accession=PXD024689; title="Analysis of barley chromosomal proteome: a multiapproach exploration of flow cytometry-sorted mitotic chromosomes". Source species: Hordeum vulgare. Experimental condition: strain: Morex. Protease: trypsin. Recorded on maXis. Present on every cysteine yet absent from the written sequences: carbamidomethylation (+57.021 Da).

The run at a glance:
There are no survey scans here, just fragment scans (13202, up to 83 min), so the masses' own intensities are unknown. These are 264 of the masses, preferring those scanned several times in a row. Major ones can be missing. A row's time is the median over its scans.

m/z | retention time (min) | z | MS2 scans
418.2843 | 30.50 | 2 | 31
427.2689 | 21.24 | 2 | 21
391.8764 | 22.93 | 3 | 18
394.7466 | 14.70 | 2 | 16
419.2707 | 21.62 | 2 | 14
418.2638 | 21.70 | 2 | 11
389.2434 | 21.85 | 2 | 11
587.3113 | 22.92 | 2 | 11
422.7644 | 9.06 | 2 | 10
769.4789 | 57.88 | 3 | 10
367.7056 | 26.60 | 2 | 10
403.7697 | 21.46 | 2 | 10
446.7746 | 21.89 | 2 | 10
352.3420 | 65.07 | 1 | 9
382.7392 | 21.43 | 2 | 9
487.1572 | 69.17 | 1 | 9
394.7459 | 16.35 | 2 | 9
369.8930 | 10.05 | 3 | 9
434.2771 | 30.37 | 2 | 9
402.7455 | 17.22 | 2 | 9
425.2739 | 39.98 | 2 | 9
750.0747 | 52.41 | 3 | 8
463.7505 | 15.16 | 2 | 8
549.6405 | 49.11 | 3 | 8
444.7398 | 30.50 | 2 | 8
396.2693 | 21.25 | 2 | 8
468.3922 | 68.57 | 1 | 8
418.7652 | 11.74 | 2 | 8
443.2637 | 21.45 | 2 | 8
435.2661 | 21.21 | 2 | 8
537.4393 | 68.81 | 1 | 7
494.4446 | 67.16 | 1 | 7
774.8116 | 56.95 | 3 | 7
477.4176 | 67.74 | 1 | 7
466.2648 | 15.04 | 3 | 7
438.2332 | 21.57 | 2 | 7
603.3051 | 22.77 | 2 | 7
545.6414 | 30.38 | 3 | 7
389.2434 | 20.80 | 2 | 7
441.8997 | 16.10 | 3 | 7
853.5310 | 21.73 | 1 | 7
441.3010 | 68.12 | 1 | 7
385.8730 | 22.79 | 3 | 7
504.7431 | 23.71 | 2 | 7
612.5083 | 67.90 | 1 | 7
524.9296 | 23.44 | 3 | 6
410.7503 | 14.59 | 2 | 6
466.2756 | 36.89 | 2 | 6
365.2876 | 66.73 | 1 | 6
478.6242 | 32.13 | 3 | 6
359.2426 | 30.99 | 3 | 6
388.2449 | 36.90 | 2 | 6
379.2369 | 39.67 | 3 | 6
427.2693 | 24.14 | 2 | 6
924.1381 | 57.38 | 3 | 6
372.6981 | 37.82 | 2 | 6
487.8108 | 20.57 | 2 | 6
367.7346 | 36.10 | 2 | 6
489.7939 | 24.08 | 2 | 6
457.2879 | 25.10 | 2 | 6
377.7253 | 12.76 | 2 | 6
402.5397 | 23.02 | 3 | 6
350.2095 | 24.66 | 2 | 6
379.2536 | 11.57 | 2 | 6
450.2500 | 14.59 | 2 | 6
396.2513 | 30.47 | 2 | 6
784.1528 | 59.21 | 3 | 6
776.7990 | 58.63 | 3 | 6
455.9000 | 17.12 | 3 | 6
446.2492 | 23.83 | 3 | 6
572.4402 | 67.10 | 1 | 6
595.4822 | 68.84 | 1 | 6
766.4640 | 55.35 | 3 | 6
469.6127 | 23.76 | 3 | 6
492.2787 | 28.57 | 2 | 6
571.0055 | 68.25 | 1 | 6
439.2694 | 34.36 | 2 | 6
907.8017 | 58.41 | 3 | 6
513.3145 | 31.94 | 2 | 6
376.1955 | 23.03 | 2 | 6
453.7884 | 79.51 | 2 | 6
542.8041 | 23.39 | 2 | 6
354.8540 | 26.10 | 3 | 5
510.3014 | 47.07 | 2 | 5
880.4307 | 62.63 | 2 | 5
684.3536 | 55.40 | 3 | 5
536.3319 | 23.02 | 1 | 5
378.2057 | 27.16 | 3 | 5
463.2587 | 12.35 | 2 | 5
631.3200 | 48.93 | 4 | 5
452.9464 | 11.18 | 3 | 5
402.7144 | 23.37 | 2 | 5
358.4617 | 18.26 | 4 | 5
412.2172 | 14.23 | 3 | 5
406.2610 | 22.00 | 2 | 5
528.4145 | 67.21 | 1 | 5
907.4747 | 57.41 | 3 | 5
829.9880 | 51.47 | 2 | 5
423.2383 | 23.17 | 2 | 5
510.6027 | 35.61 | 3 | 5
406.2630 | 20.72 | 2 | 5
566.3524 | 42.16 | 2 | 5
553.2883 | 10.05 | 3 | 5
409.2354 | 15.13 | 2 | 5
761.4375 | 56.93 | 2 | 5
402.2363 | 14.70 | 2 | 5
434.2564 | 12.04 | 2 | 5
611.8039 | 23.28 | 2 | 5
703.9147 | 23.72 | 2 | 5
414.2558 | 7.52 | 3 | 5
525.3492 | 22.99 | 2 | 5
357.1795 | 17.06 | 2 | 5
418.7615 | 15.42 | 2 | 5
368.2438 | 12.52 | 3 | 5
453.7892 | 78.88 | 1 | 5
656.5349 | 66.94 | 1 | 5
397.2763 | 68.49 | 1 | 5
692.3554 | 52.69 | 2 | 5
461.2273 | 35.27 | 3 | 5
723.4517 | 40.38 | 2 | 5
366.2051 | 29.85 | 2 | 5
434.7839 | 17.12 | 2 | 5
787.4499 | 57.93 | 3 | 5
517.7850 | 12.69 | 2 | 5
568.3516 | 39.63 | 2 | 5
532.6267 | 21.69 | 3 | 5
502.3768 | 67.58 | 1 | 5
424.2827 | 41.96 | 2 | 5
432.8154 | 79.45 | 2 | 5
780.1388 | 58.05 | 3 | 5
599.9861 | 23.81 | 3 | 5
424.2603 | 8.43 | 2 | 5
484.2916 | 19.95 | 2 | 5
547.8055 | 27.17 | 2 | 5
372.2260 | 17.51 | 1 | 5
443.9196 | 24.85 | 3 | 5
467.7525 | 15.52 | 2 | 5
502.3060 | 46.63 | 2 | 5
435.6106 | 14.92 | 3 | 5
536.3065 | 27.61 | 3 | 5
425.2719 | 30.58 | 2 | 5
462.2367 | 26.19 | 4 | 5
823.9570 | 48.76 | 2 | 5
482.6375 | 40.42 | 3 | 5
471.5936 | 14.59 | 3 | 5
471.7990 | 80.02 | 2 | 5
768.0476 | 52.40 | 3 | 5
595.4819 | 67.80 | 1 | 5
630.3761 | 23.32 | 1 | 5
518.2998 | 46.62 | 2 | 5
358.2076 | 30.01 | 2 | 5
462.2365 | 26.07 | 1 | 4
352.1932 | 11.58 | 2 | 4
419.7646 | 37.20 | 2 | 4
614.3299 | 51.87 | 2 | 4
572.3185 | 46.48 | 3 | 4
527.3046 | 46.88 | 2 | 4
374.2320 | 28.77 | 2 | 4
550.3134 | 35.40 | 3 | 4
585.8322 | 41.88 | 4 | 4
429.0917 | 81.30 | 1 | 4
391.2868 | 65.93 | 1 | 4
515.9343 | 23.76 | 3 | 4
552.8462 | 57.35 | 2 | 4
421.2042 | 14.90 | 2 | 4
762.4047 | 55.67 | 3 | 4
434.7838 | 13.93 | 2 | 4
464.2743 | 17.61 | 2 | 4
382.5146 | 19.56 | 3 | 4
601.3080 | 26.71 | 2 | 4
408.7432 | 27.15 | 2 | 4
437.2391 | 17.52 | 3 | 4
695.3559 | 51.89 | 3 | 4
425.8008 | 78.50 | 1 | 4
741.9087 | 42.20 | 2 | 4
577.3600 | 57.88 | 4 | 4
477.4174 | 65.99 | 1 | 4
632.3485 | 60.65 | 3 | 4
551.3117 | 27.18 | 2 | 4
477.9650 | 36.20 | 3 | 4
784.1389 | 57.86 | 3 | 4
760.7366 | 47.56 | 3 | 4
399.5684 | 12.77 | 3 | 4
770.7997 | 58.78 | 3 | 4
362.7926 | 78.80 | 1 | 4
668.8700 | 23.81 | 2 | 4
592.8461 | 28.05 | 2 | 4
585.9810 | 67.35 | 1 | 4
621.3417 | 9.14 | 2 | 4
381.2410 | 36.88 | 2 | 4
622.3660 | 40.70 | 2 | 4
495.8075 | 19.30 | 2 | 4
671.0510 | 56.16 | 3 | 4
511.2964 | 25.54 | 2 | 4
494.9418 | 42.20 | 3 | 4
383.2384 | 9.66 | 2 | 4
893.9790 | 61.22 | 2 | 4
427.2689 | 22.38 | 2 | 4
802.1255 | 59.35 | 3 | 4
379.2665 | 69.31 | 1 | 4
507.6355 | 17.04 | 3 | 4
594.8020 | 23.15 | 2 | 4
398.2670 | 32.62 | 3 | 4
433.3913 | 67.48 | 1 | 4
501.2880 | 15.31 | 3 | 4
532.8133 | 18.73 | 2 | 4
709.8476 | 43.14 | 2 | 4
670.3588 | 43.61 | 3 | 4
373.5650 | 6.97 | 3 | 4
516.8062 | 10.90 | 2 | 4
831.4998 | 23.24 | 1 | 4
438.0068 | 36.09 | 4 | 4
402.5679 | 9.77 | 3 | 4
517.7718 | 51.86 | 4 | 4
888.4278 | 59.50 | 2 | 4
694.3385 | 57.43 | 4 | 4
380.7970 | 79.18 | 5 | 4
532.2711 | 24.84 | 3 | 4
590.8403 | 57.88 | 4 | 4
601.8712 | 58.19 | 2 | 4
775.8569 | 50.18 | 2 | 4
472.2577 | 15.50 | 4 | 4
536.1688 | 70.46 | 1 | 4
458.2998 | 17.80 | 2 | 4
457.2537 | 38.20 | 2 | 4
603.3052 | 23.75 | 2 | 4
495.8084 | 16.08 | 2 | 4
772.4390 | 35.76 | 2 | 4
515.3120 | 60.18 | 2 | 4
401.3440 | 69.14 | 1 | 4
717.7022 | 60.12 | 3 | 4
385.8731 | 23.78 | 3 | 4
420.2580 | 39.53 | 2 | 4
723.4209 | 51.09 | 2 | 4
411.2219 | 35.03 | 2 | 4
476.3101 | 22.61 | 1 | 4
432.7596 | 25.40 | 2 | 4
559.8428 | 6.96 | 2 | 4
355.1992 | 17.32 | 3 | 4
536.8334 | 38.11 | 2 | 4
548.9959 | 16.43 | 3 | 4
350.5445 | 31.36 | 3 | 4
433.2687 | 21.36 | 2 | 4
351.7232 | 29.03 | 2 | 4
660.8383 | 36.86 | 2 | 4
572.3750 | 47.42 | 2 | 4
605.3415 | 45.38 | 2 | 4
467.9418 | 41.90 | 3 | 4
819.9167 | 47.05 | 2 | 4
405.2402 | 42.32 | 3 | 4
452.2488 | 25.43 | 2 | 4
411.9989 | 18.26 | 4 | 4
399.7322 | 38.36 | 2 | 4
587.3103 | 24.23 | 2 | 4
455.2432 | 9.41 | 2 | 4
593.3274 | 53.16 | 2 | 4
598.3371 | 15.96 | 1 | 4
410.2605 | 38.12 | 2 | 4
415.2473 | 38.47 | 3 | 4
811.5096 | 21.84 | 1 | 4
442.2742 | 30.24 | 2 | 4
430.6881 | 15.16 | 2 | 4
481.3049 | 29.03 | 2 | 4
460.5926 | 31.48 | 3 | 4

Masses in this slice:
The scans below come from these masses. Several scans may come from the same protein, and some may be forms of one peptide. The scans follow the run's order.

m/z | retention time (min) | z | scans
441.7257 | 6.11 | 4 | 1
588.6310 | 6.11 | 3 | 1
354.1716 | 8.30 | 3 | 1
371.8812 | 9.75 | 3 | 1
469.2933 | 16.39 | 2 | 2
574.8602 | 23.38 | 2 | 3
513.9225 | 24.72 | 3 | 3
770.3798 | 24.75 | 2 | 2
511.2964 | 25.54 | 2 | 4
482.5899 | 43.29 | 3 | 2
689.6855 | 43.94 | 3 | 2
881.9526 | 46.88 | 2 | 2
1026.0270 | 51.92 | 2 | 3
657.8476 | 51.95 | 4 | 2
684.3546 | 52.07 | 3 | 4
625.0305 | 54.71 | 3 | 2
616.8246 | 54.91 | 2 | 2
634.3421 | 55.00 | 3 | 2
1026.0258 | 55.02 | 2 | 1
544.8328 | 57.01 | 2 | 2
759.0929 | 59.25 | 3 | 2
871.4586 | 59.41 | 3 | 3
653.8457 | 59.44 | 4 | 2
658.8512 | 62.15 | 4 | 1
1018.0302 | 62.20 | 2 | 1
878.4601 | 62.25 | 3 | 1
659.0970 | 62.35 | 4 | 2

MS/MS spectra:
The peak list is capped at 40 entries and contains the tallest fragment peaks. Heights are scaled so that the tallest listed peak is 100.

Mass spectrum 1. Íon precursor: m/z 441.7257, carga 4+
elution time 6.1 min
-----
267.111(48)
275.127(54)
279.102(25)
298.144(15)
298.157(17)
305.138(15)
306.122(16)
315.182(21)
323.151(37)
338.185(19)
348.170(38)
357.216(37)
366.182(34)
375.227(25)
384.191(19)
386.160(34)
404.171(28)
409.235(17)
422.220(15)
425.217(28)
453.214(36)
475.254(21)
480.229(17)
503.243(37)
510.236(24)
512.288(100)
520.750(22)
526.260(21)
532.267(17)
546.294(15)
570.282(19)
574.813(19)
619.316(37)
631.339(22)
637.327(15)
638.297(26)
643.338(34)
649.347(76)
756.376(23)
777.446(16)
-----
Possible identities:
  YDTVHGQWKHHEVK: 99%
Fragment assignments: 512.288 y4, 649.347 y5, 348.170 internal-HEV-H2O, 323.151 internal-HGQ, 357.216 y3-H2O, 503.243 internal-HHEV, 453.214 internal-DTVH, 386.160 internal-HHE-H2O, 643.338 y10++, 366.182 internal-HEV, 404.171 internal-HHE, 279.102 b2, 375.227 y3, 631.339 y5-H2O, 574.813 y9++, 338.185 internal-TVH, 532.267 internal-KHHE, 777.446 y6, 546.294 y8++, 422.220 internal-VHGQ

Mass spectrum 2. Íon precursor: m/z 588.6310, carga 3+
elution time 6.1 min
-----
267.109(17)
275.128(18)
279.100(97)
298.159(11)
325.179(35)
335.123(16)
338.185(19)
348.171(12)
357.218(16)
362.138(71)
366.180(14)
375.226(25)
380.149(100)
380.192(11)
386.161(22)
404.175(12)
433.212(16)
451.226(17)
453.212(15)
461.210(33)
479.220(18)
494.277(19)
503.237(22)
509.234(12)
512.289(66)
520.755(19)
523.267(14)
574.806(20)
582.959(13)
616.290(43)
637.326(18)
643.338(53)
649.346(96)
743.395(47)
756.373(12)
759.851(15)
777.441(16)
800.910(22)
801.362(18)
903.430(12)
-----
The same neutral mass as scan 1, at another charge and at about the same time. Shared peaks include that scan's b2, y3, y4, y5, y6, y9++ and y10++.
Possible identities:
  YDTVHGQWKHHEVK: 99%
Fragment assignments: 380.149 b3, 279.100 b2, 649.346 y5, 362.138 b3-H2O, 512.289 y4, 643.338 y10++, 743.395 y12++, 325.179 y5++, 461.210 b4-H2O, 375.226 y3, 503.237 internal-HHEV, 800.910 y13++, 386.161 internal-HHE-H2O, 574.806 y9++, 494.277 y4-H2O, 338.185 internal-TVH, 275.128 internal-HH, 479.220 b4, 801.362 b7, 451.226 a4, 267.109 internal-HE, 777.441 y6, 357.218 y3-H2O, 453.212 internal-DTVH, 759.851 b12++, 366.180 internal-HEV, 582.959 p-NH3+++, 404.175 internal-HHE, 348.171 internal-HEV-H2O

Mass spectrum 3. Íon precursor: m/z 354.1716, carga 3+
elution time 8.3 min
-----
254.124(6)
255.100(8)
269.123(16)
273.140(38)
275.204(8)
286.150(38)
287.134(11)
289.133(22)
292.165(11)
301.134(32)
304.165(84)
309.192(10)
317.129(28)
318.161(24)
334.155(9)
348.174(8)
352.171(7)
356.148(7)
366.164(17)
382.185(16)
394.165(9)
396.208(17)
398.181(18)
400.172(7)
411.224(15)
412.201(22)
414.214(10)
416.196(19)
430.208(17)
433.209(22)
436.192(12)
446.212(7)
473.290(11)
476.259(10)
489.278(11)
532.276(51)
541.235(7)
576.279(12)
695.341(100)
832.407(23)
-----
Possible identities:
  MPHYVEER: 99%
Fragment assignments: 695.341 y5, 304.165 y2, 532.276 y4, 286.150 y2-H2O, 273.140 internal-HY-CO, 301.134 internal-HY, 832.407 y6, 433.209 y3, 366.164 b3, 287.134 y2-NH3, 348.174 y5++

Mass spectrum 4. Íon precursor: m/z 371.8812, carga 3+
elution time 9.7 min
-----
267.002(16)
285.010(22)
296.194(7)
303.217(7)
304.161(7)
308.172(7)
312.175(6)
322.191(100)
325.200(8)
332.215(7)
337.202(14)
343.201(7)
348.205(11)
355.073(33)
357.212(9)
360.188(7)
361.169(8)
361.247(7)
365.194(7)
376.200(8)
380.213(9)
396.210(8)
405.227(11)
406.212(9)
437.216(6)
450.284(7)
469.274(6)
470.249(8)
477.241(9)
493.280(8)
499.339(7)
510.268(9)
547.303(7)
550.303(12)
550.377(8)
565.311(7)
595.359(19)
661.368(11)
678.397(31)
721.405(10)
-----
Possible identities:
  AGVAHKIDFR: 99%
Fragment assignments: 322.191 y2, 678.397 y5, 337.202 internal-AHK, 550.303 y4, 661.368 y5-NH3, 357.212 internal-KID, 493.280 y8++, 470.249 b9++, 308.172 internal-VAH, 450.284 internal-AHKI, 365.194 internal-GVAH, 547.303 b6-NH3, 437.216 y3

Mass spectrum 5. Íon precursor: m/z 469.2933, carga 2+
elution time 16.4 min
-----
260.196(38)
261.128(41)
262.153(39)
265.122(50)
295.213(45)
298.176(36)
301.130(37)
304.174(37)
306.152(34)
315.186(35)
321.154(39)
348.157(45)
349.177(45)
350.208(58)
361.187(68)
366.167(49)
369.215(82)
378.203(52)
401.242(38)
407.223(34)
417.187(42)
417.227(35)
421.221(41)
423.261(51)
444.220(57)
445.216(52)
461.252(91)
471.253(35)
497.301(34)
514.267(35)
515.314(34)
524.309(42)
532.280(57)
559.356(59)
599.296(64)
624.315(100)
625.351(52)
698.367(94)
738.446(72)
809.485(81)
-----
Possible identities:
  KALTTYLK: 99%
Fragment assignments: 809.485 y7, 738.446 y6, 625.351 y5, 378.203 internal-TYL, 423.261 y3, 366.167 internal-TTY, 295.213 b3-H2O, 348.157 internal-TTY-H2O, 524.309 y4, 260.196 y2, 304.174 y5-H2O++, 515.314 b5, 497.301 b5-H2O

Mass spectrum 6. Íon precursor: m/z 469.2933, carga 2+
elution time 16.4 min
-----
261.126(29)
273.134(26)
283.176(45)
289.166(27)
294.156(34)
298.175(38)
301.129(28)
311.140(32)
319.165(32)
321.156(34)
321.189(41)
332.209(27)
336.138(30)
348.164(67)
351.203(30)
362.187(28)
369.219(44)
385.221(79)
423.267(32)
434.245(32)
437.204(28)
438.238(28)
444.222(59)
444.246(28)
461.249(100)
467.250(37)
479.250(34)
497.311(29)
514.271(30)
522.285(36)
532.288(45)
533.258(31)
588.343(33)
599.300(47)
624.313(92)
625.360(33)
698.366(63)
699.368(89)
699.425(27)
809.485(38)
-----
The same precursor as scan 5 and at about the same time. Recurring here: that scan's y3, y5 and y7.
Possible identities:
  KALTTYLK: 90%
Fragment assignments: 809.485 y7, 625.360 y5, 423.267 y3, 497.311 b5-H2O

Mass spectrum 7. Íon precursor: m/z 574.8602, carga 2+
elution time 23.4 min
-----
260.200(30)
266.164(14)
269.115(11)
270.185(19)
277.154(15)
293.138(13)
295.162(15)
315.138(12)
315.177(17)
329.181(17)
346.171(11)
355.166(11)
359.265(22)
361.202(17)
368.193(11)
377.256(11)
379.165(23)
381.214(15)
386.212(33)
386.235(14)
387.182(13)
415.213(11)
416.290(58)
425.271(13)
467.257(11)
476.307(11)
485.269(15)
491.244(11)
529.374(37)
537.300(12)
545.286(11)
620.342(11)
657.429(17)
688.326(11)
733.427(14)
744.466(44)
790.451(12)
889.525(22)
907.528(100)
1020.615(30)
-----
Possible identities:
  KIYSQIGVIK: 99%
Fragment assignments: 907.528 y8, 416.290 y4, 744.466 y7, 529.374 y5, 260.200 y2, 1020.615 y9, 379.165 internal-YSQ, 359.265 y3, 889.525 b8, 270.185 internal-IGV, 657.429 y6, 277.154 internal-IY, 733.427 b6, 790.451 b7, 620.342 b5, 377.256 a3

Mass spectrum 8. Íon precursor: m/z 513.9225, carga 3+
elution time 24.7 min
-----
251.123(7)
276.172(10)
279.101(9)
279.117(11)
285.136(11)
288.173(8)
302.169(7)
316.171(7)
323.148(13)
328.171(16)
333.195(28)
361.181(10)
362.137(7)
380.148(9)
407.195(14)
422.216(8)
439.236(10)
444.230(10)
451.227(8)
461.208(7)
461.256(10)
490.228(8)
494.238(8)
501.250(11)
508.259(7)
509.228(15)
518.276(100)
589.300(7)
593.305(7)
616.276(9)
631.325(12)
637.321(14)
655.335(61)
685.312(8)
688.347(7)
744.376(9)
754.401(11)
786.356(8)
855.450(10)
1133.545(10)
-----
Possible identities:
  MFKYDTVHGQWK: 99%
Fragment assignments: 518.276 y4, 655.335 y5, 333.195 y2, 328.171 y5++, 509.228 internal-HGQW, 407.195 internal-KYD, 323.148 internal-HGQ, 631.325 y10++, 501.250 y4-NH3, 279.117 b2, 754.401 y6, 1133.545 y9, 276.172 internal-FK, 439.236 internal-FKY, 461.256 y3, 855.450 y7, 444.230 y3-NH3, 380.148 internal-YDT, 279.101 internal-YD, 422.216 internal-VHGQ, 786.356 b6, 685.312 b5, 316.171 y2-NH3, 362.137 internal-YDT-H2O, 251.123 a2

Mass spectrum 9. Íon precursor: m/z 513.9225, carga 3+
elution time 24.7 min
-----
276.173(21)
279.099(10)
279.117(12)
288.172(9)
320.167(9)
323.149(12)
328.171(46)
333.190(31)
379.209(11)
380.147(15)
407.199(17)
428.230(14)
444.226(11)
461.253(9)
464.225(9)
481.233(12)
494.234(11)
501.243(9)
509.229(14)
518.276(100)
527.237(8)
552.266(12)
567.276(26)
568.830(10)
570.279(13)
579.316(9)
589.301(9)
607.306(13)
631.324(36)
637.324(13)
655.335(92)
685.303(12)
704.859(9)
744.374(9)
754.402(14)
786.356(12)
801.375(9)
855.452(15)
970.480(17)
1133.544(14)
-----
Same precursor as scan 8 and at about the same time. The peaks in common include that scan's y3, y4, y5, y5++, y6, y7, y9 and y10++.
Possible identities:
  MFKYDTVHGQWK: 99%
Fragment assignments: 518.276 y4, 655.335 y5, 328.171 y5++, 631.324 y10++, 333.190 y2, 567.276 y9++, 276.173 internal-FK, 970.480 y8, 380.147 internal-YDT, 855.452 y7, 509.229 internal-HGQW, 1133.544 y9, 754.402 y6, 428.230 y7++, 570.279 b4, 786.356 b6, 552.266 b4-H2O, 279.117 b2, 323.149 internal-HGQ, 685.303 b5, 444.226 y3-NH3, 279.099 internal-YD, 704.859 y11++, 461.253 y3

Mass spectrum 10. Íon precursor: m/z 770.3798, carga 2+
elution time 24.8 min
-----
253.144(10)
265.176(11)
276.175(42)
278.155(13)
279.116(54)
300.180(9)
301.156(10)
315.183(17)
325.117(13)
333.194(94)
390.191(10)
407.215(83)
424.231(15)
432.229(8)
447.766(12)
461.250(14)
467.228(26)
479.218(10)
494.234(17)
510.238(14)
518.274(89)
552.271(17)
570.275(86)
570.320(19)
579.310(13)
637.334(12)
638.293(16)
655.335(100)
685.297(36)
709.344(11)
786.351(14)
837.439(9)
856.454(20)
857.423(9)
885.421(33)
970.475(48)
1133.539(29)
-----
The same neutral mass as scan 8, in a different charge state and at about the same time. Shared peaks include that scan's b2, b5, b6, y2, y3, y4, y5 and y9.
Possible identities:
  MFKYDTVHGQWK: 99%
Fragment assignments: 655.335 y5, 333.194 y2, 518.274 y4, 570.275 b4, 407.215 b3, 279.116 b2, 970.475 y8, 685.297 b5, 885.421 b7, 1133.539 y9, 552.271 b4-H2O, 315.183 y2-H2O, 786.351 b6, 461.250 y3, 479.218 internal-YDTV, 390.191 b3-NH3, 857.423 a7, 837.439 y7-H2O

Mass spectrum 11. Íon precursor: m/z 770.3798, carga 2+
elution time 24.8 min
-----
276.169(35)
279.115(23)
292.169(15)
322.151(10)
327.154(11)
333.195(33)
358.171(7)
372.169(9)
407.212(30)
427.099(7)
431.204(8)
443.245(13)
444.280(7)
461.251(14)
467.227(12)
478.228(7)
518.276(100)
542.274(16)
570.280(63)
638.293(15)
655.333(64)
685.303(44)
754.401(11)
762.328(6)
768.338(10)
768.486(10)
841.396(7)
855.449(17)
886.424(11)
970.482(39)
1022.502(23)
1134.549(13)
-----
Same precursor as scan 10 and at about the same time. Shared peaks include that scan's b3, b4, b5, y2, y3, y4, y5 and y8.
Possible identities:
  MFKYDTVHGQWK: 99%
Fragment assignments: 518.276 y4, 655.333 y5, 570.280 b4, 685.303 b5, 970.482 y8, 276.169 internal-FK, 333.195 y2, 407.212 b3, 279.115 b2, 855.449 y7, 292.169 internal-KY, 461.251 y3, 443.245 y3-H2O, 754.401 y6, 768.338 b6-H2O, 372.169 internal-GQW

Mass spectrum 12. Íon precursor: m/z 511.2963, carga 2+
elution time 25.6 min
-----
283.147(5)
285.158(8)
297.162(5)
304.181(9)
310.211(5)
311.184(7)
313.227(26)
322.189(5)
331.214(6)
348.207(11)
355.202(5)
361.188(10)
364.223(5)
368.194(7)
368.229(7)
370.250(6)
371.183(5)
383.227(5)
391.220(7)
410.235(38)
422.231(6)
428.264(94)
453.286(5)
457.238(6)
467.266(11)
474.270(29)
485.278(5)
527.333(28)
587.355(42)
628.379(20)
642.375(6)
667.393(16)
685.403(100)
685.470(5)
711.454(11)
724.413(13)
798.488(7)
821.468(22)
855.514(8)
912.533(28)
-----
Possible identities:
  SIPHLLEGR: 90%
Fragment assignments: 587.355 y5, 474.270 y4, 821.468 y7, 724.413 y6, 361.188 y3

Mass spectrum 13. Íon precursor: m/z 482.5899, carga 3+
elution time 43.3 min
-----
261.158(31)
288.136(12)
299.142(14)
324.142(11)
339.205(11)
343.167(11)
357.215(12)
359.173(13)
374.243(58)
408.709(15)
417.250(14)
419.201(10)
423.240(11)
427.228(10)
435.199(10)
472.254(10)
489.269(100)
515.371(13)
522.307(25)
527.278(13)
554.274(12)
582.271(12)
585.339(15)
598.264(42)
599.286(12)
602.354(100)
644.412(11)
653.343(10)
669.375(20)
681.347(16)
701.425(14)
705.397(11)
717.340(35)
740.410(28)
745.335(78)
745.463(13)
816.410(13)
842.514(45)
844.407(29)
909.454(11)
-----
Possible identities:
  YYRDFVLDLNK: 99%
Fragment assignments: 489.269 y4, 602.354 y5, 745.335 b5, 374.243 y3, 598.264 b4, 717.340 a5, 261.158 y2, 844.407 b6, 299.142 a2, 701.425 y6, 816.410 a6, 582.271 internal-YRDF, 357.215 y3-NH3, 343.167 internal-DLN, 435.199 internal-YRD

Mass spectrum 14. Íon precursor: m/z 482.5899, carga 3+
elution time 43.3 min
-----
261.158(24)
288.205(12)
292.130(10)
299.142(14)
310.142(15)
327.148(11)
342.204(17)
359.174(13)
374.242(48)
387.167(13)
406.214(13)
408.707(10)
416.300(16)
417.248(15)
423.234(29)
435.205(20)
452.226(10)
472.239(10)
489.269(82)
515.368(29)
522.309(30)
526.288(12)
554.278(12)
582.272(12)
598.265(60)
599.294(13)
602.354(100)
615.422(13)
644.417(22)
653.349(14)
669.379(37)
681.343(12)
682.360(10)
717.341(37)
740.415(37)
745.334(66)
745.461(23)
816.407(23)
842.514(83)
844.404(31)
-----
The same precursor as scan 13 and at about the same time. Shared peaks include that scan's b4, b5, b6, y2, y3, y4 and y5.
Possible identities:
  YYRDFVLDLNK: 99%
Fragment assignments: 602.354 y5, 489.269 y4, 745.334 b5, 598.265 b4, 374.242 y3, 717.341 a5, 844.404 b6, 261.158 y2, 816.407 a6, 342.204 internal-LDL, 299.142 a2, 582.272 internal-YRDF, 472.239 y4-NH3

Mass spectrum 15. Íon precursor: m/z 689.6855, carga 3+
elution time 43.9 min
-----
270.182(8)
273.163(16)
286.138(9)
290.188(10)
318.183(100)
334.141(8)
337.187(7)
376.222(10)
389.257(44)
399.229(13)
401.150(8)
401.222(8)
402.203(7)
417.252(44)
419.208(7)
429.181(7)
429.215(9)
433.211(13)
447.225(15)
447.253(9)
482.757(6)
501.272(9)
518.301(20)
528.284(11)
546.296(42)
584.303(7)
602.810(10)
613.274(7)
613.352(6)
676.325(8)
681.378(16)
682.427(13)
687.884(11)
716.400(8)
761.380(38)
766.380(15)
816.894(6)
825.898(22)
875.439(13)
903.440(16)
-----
Possible identities:
  FGIVEGLM(+15.99)TTVHAM(+15.99)TATQK: 99%
Fragment assignments: 318.183 b3, 389.257 a4, 417.252 b4, 546.296 b5, 761.380 y14++, 825.898 y15++, 518.301 a5, 903.440 y8, 766.380 y7, 399.229 internal-GIVE, 875.439 y16++, 528.284 b5-H2O, 602.810 y11++, 290.188 a3, 376.222 y3, 716.400 b7, 270.182 internal-GIV, 676.325 y12++, 402.203 internal-TATQ, 816.894 y15-H2O++

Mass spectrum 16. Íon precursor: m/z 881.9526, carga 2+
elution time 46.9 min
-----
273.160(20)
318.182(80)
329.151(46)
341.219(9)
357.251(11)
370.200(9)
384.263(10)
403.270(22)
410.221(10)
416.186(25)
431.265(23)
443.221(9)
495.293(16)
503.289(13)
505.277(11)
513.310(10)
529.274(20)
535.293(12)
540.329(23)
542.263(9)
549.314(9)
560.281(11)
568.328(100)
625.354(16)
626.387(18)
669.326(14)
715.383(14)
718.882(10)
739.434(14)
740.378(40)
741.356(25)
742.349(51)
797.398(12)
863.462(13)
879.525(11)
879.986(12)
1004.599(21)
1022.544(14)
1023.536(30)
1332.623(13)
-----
Possible identities:
  FAVIHGDGPKPDISFY: 99%
Fragment assignments: 568.328 b5, 318.182 b3, 329.151 y2, 740.378 b7, 1023.536 y9, 741.356 y6, 416.186 y3, 431.265 b4, 540.329 a5, 403.270 a4, 529.274 y4, 625.354 b6, 1022.544 b10, 1332.623 y12, 797.398 b8

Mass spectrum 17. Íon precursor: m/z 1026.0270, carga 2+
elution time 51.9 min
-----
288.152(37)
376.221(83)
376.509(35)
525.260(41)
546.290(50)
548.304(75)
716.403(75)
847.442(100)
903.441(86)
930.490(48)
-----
Against scan 15, this peptide measures about 16.00 Da lighter. The peaks in common include that scan's b5, b7, y3 and y8.
Possible identities:
  FGIVEGLMTTVHAM(+15.99)TATQK: 90%
Fragment assignments: 847.442 b8, 903.441 y8, 376.221 y3, 548.304 y5, 716.403 b7, 546.290 b5, 930.490 b9-H2O

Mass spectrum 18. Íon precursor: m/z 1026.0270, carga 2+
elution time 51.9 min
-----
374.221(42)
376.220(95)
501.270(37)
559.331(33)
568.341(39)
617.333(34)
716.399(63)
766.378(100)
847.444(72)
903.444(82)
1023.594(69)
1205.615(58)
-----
Same precursor as scan 17 and at about the same time. The peaks in common include scan 17's b7, b8, y3 and y8.
Possible identities:
  FGIVEGLMTTVHAM(+15.99)TATQK: 90%
Fragment assignments: 766.378 y7, 376.220 y3, 903.444 y8, 847.444 b8, 716.399 b7

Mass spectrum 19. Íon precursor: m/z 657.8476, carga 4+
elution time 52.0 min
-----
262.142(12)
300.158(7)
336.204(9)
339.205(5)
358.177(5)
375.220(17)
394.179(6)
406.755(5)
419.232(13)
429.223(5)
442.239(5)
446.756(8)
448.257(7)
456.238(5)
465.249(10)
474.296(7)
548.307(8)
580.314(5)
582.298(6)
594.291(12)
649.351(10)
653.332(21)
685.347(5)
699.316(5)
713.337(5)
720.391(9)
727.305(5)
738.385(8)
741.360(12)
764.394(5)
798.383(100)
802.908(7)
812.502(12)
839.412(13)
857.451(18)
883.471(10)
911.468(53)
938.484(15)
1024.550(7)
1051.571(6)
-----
Possible identities:
  VVHEEFGILEGLM(+15.99)TTVHATTATQK: 99%
Fragment assignments: 798.383 b7, 911.468 b8, 653.332 y12++, 857.451 y8, 741.360 b6, 594.291 b5, 883.471 a8, 465.249 b4, 649.351 y6, 720.391 y7, 336.204 b3, 548.307 y5, 738.385 y14++, 802.908 y15++, 1024.550 b9, 300.158 internal-LEG, 456.238 b8++

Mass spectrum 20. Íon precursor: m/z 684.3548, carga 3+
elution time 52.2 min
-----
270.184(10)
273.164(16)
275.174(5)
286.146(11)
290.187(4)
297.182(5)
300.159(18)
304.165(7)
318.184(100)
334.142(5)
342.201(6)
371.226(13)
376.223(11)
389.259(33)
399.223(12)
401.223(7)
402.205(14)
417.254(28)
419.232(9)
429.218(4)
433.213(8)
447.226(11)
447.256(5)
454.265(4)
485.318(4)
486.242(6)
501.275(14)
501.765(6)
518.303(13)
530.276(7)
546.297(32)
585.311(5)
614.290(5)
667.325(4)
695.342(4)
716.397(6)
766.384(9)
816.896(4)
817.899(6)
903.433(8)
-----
The same neutral mass as scan 17, in a different charge state and at about the same time. The peaks in common include scan 17's b5, b7, y3 and y8.
Possible identities:
  FGIVEGLMTTVHAM(+15.99)TATQK: 99%
Fragment assignments: 318.184 b3, 389.259 a4, 546.297 b5, 417.254 b4, 300.159 internal-EGL, 402.205 internal-TATQ, 518.303 a5, 376.223 y3, 270.184 internal-GIV, 766.384 y7, 433.213 internal-MTTV, 903.433 y8, 501.765 y9++, 716.397 b7, 817.899 y15++, 585.311 b6-H2O, 275.174 y2, 447.256 y4, 290.187 a3, 695.342 y6

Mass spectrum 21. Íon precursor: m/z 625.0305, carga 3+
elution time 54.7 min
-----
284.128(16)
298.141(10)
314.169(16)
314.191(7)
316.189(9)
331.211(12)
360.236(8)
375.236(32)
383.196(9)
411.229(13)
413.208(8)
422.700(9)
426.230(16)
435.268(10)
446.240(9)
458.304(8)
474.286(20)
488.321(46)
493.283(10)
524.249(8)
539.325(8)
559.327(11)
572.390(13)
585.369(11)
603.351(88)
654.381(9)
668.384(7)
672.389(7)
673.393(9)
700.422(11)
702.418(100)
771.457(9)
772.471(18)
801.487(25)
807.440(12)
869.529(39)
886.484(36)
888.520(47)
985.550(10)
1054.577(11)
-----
Possible identities:
  AFRVPTVDVSVVDLTVR: 99%
Fragment assignments: 702.418 y6, 603.351 y5, 888.520 y8, 488.321 y4, 886.484 b8, 375.236 y3, 801.487 y7, 474.286 b4, 1054.577 b10-H2O, 985.550 b9, 493.283 b9++, 654.381 b6-H2O, 771.457 b7, 413.208 internal-PTVD, 672.389 b6

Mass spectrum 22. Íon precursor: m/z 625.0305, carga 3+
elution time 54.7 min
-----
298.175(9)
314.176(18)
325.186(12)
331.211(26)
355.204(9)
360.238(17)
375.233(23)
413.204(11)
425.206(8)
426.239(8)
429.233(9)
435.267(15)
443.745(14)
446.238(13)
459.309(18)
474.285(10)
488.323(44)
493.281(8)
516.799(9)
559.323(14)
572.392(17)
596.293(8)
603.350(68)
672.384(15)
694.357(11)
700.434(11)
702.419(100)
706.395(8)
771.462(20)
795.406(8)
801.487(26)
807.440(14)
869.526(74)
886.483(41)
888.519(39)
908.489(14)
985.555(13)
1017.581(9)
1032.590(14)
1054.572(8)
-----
Same precursor as scan 21 and at about the same time. The peaks in common include that scan's b9, b9++, y3, y4, y5, y6, y7 and y8.
Possible identities:
  AFRVPTVDVSVVDLTVR: 99%
Fragment assignments: 702.419 y6, 603.350 y5, 488.323 y4, 886.483 b8, 888.519 y8, 801.487 y7, 375.233 y3, 771.462 b7, 314.176 internal-VDV, 672.384 b6, 443.745 b8++, 985.555 b9, 413.204 internal-PTVD, 474.285 b4, 298.175 internal-VPT, 1054.572 b10-H2O, 493.281 b9++

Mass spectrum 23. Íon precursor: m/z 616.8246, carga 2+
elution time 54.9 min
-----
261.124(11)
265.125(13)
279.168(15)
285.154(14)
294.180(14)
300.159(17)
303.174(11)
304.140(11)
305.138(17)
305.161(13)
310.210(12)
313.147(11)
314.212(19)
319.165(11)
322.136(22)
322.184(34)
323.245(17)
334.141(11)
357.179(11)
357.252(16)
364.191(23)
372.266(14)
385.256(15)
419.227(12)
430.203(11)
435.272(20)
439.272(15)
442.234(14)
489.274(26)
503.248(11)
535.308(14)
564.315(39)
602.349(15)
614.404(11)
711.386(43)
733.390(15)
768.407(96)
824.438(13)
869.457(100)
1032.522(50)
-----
Possible identities:
  SIYTGFELFR: 99%
Fragment assignments: 869.457 y7, 768.407 y6, 1032.522 y8, 711.386 y5, 564.315 y4, 322.184 y2, 364.191 b3, 435.272 y3, 305.161 y2-NH3, 334.141 internal-GFE

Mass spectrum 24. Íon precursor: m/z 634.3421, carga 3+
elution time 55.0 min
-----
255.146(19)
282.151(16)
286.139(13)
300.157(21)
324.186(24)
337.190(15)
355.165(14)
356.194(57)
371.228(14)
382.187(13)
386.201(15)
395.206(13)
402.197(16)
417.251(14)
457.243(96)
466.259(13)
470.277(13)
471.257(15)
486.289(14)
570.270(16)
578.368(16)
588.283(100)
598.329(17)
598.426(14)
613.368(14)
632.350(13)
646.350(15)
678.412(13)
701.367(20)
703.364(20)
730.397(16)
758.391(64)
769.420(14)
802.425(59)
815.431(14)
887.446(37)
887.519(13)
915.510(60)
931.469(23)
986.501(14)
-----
Possible identities:
  VINDRFGIVEGLMTTVH: 99%
Fragment assignments: 588.283 y5, 457.243 y4, 758.391 y7, 915.510 b8, 802.425 b7, 356.194 y3, 300.157 internal-EGL, 701.367 y6, 255.146 y2, 598.329 b5, 570.270 y5-H2O, 730.397 y13++, 986.501 y9, 417.251 internal-FGIV, 815.431 b15-NH3++, 286.139 internal-VEG, 887.519 a8

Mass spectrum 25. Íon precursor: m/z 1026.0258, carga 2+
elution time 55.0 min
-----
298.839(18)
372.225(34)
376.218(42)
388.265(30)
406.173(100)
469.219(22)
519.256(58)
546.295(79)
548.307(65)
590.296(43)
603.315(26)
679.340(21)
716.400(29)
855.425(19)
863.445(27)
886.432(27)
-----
The same precursor as scan 17, but 3 min later. A modification may sit on another residue here, which would move the fragments between the two sites. The peaks in common include that scan's b5, b7, y3 and y5.
Possible identities:
  FGIVEGLM(+15.99)TTVHAMTATQK: 85%
Fragment assignments: 546.295 b5, 548.307 y5, 376.218 y3, 716.400 b7, 863.445 b8, 603.315 b6, 679.340 y6

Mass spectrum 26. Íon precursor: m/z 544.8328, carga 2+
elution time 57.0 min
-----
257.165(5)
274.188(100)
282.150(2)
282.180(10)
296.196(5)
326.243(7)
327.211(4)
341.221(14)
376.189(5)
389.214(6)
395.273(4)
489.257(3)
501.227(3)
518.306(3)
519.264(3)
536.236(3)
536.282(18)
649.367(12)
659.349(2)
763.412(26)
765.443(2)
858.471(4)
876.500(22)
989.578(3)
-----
Possible identities:
  VLLNIFDVR: 99%
Fragment assignments: 274.188 y2, 763.412 y6, 876.500 y7, 536.282 y4, 341.221 internal-LLN, 649.367 y5, 326.243 b3, 389.214 y3, 257.165 y2-NH3, 376.189 internal-IFD, 858.471 y7-H2O, 519.264 y4-NH3, 989.578 y8

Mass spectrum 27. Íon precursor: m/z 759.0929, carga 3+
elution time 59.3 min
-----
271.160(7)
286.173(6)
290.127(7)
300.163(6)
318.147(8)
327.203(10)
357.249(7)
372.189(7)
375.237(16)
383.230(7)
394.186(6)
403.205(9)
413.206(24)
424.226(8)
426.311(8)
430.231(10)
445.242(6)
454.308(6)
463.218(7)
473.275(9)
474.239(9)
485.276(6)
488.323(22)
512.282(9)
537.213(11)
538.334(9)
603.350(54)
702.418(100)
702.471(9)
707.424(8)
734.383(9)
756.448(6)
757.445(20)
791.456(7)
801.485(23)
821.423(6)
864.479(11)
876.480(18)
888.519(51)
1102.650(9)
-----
Relative to scan 21, the neutral mass is about 402.19 Da heavier. Recurring here: scan 21's y3, y4, y5, y6, y7 and y8. Shifted by that mass: that scan's b4 to 876.480 (b8 here).
Possible identities:
  LTGMAFRVPTVDVSVVDLTVR: 90%
Fragment assignments: 702.418 y6, 603.350 y5, 888.519 y8, 413.206 internal-PTVD, 801.485 y7, 488.323 y4, 876.480 b8, 375.237 y3, 430.231 b8-NH3++, 474.239 b5, 403.205 b4

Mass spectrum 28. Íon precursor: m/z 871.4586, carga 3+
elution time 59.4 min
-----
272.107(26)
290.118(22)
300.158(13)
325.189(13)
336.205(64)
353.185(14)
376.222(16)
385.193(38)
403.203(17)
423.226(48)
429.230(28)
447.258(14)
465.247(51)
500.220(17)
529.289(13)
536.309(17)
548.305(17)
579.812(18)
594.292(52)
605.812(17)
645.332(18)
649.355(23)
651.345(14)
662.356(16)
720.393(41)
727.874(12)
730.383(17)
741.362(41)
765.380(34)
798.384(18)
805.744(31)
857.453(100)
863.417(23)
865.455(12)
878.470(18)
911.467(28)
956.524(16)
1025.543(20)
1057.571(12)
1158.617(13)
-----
Relative to scan 19, this peptide measures about 16.01 Da lighter. Shared peaks include that scan's b5, b6, b7, b8, y5, y6, y7 and y8. Shifted by that mass, divided by the ion's charge: scan 19's y12++ to 645.332, y14++ to 730.383.
Possible identities:
  VVHEEFGILEGLMTTVHATTATQK: 99%
Fragment assignments: 857.453 y8, 336.205 b3, 594.292 b5, 465.247 b4, 720.393 y7, 741.362 b6, 911.467 b8, 429.230 y8++, 649.355 y6, 798.384 b7, 645.332 y12++, 579.812 y11++, 730.383 y14++, 605.812 b11++, 403.203 internal-GLMT, 548.305 y5, 376.222 y3, 662.356 b12++, 956.524 y9, 447.258 y4, 529.289 y10++, 300.158 internal-LEG, 1158.617 y11, 865.455 p-H2O+++, 727.874 b13++, 1057.571 y10

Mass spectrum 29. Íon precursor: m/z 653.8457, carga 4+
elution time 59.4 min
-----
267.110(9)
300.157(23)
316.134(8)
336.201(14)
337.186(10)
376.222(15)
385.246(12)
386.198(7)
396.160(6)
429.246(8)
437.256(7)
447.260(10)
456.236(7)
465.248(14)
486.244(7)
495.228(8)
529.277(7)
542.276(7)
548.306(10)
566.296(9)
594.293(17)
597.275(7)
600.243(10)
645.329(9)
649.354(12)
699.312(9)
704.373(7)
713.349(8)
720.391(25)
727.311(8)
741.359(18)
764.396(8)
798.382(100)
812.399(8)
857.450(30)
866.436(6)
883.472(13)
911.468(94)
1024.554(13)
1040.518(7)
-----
Same neutral mass as scan 28, in a different charge state and at about the same time. Recurring here: that scan's b8, y3, y4, y5, y6, y7, y8 and y12++.
Possible identities:
  VVHEEFGILEGLMTTVHATTATQK: 99%
Fragment assignments: 798.382 b7, 911.468 b8, 857.450 y8, 720.391 y7, 300.157 internal-LEG, 741.359 b6, 594.293 b5, 376.222 y3, 336.201 b3, 465.248 b4, 1024.554 b9, 883.472 a8, 649.354 y6, 548.306 y5, 447.260 y4, 566.296 a5, 645.329 y12++, 267.110 internal-HE, 429.246 y4-H2O, 437.256 a4, 456.236 b8++

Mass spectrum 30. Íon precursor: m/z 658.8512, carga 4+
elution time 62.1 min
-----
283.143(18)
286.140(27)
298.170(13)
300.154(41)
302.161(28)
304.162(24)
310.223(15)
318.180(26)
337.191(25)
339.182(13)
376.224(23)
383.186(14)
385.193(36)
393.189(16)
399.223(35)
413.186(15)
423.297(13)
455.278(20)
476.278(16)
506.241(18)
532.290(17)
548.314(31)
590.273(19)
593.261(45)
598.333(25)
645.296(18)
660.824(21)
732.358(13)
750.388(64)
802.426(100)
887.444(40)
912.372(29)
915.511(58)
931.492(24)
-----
Against scan 24, this peptide measures about 731.37 Da heavier. The peaks in common include that scan's b5, b7 and b8.
Possible identities:
  VINDRFGIVEGLMTTVHAMTATQK: 90%
Fragment assignments: 802.426 b7, 750.388 y7, 915.511 b8, 887.444 y8, 399.223 internal-GIVE, 548.314 y5, 286.140 internal-VEG, 598.333 b5, 376.224 y3

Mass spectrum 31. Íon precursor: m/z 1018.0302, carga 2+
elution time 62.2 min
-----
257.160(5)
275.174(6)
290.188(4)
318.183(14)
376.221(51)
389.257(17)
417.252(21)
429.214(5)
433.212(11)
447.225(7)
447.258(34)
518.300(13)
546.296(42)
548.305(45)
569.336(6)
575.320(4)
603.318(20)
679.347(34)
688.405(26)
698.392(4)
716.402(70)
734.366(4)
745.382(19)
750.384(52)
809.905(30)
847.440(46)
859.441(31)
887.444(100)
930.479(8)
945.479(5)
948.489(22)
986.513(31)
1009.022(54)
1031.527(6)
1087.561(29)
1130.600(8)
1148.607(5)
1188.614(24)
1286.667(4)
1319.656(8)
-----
Against scan 25, the neutral mass is about 15.99 Da lighter. Shared peaks include scan 25's b5, b6, b7, y3, y5 and y6. Moved by the same mass: scan 25's b8 to 847.440.
Possible identities:
  FGIVEGLMTTVHAMTATQK: 99%
Fragment assignments: 887.444 y8, 716.402 b7, 1009.022 p-H2O++, 750.384 y7, 376.221 y3, 847.440 b8, 548.305 y5, 546.296 b5, 447.258 y4, 679.347 y6, 859.441 y16++, 986.513 y9, 809.905 y15++, 1087.561 y10, 688.405 a7, 1188.614 y11, 948.489 b9, 417.252 b4, 603.318 b6, 745.382 y14++, 389.257 a4, 318.183 b3, 518.300 a5, 433.212 internal-MTTV, 1130.600 b11-H2O, 1319.656 y12, 930.479 b9-H2O, 1031.527 b10-H2O, 275.174 y2, 1148.607 b11, 257.160 y2-H2O, 290.188 a3, 698.392 b7-H2O, 575.320 a6

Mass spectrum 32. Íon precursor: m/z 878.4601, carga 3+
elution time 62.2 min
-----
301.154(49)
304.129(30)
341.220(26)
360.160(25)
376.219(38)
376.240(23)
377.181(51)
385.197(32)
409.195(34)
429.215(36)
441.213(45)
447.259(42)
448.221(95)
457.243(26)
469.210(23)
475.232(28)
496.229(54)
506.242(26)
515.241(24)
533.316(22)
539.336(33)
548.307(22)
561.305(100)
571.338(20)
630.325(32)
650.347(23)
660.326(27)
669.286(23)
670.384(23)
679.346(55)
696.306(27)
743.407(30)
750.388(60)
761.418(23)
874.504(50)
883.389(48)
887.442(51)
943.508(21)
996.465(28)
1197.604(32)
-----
Against scan 30, the neutral mass is about 0.98 Da heavier. Recurring here: scan 30's y3, y5, y7 and y8.
Possible identities:
  VIN(+0.98)DRFGIVEGLMTTVHAMTATQK: 85%
Fragment assignments: 750.388 y7, 679.346 y6, 887.442 y8, 301.154 internal-ATQ, 447.259 y4, 376.219 y3, 660.326 y12++, 548.307 y5

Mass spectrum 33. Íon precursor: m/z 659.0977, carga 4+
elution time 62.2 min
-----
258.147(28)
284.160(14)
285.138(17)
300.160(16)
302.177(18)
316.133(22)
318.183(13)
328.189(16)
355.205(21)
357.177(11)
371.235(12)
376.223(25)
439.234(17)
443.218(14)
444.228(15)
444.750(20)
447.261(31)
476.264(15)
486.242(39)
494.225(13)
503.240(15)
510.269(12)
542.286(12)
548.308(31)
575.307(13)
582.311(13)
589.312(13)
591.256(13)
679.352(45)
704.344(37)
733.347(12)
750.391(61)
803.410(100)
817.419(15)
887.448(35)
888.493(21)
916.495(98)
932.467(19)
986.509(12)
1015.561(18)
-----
The same neutral mass as scan 32, at another charge and at about the same time. Recurring here: scan 32's y3, y4, y5, y6, y7 and y8.
Possible identities:
  VIN(+0.98)DRFGIVEGLMTTVHAMTATQK: 90%
Fragment assignments: 803.410 b7, 916.495 b8, 750.391 y7, 679.352 y6, 887.448 y8, 447.261 y4, 548.308 y5, 258.147 y2-NH3, 376.223 y3, 1015.561 b9, 439.234 internal-TTVH, 328.189 b3, 300.160 b5++, 444.228 y8++, 443.218 b4, 318.183 internal-FGI, 986.509 y9

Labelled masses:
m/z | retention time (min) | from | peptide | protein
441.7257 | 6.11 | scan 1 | YDTVHGQWKHHEVK | GAPC
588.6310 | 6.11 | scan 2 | YDTVHGQWKHHEVK | GAPC
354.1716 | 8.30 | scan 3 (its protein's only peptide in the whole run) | MPHYVEER | Uncharacterized protein (A0A287UQV6) (rests on one peptide)
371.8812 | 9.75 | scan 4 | AGVAHKIDFR | tricin synthase (F2E2W5)
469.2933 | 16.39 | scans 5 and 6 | KALTTYLK | Predicted protein (F2D7X4)
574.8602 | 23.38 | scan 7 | KIYSQIGVIK | Eukaryotic translation initiation factor 3 subunit B (F2CS01)
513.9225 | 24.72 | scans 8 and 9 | MFKYDTVHGQWK | GAPC
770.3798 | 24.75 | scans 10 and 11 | MFKYDTVHGQWK | GAPC
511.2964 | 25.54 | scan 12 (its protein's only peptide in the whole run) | SIPHLLEGR | ATP-dependent RNA helicase (F2DVV5) (rests on one peptide)
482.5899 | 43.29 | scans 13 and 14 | YYRDFVLDLNK | tricin synthase (F2E2W5)
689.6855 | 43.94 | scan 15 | FGIVEGLM(+15.99)TTVHAM(+15.99)TATQK | GAPC
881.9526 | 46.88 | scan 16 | FAVIHGDGPKPDISFY | Eukaryotic translation initiation factor 3 subunit B (F2CS01)
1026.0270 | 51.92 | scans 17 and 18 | FGIVEGLMTTVHAM(+15.99)TATQK | GAPC
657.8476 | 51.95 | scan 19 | VVHEEFGILEGLM(+15.99)TTVHATTATQK | a variant or close relative of GAPC
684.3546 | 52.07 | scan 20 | FGIVEGLMTTVHAM(+15.99)TATQK | GAPC
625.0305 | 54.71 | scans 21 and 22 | AFRVPTVDVSVVDLTVR | GAPC
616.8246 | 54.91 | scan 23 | SIYTGFELFR | Eukaryotic translation initiation factor 3 subunit B (F2CS01)
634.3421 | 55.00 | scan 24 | VINDRFGIVEGLMTTVH | GAPC
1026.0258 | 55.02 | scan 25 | FGIVEGLM(+15.99)TTVHAMTATQK | GAPC
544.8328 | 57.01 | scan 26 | VLLNIFDVR | Eukaryotic translation initiation factor 3 subunit B (F2CS01)
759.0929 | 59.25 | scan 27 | LTGMAFRVPTVDVSVVDLTVR | GAPC
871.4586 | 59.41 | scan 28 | VVHEEFGILEGLMTTVHATTATQK | a variant or close relative of GAPC
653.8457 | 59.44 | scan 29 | VVHEEFGILEGLMTTVHATTATQK | a variant or close relative of GAPC
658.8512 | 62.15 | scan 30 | VINDRFGIVEGLMTTVHAMTATQK | GAPC
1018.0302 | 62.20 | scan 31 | FGIVEGLMTTVHAMTATQK | GAPC
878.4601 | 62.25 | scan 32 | VIN(+0.98)DRFGIVEGLMTTVHAMTATQK | GAPC
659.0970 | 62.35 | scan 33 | VIN(+0.98)DRFGIVEGLMTTVHAMTATQK | GAPC

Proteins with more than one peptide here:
- Scans 1, 2, 8, 9, 10, 11, 15, 17, 18, 19, 20, 21, 22, 24, 25, 27, 28, 29, 30, 31, 32 and 33: 8 peptides of Glyceraldehyde-3-phosphate dehydrogenase 2, cytosolic (GAPC, P08477) or of its close relatives.
- Scans 4, 13 and 14: 2 peptides of tricin synthase (LOC123410229, F2E2W5). These scans cover residues 146-155 and 230-240 of its 266 residues.
- Scans 7, 16, 23 and 26: 4 peptides of Eukaryotic translation initiation factor 3 subunit B (LOC123452734, F2CS01). These scans cover residues 85-94, 286-294, 439-448 and 480-495 of its 721 residues.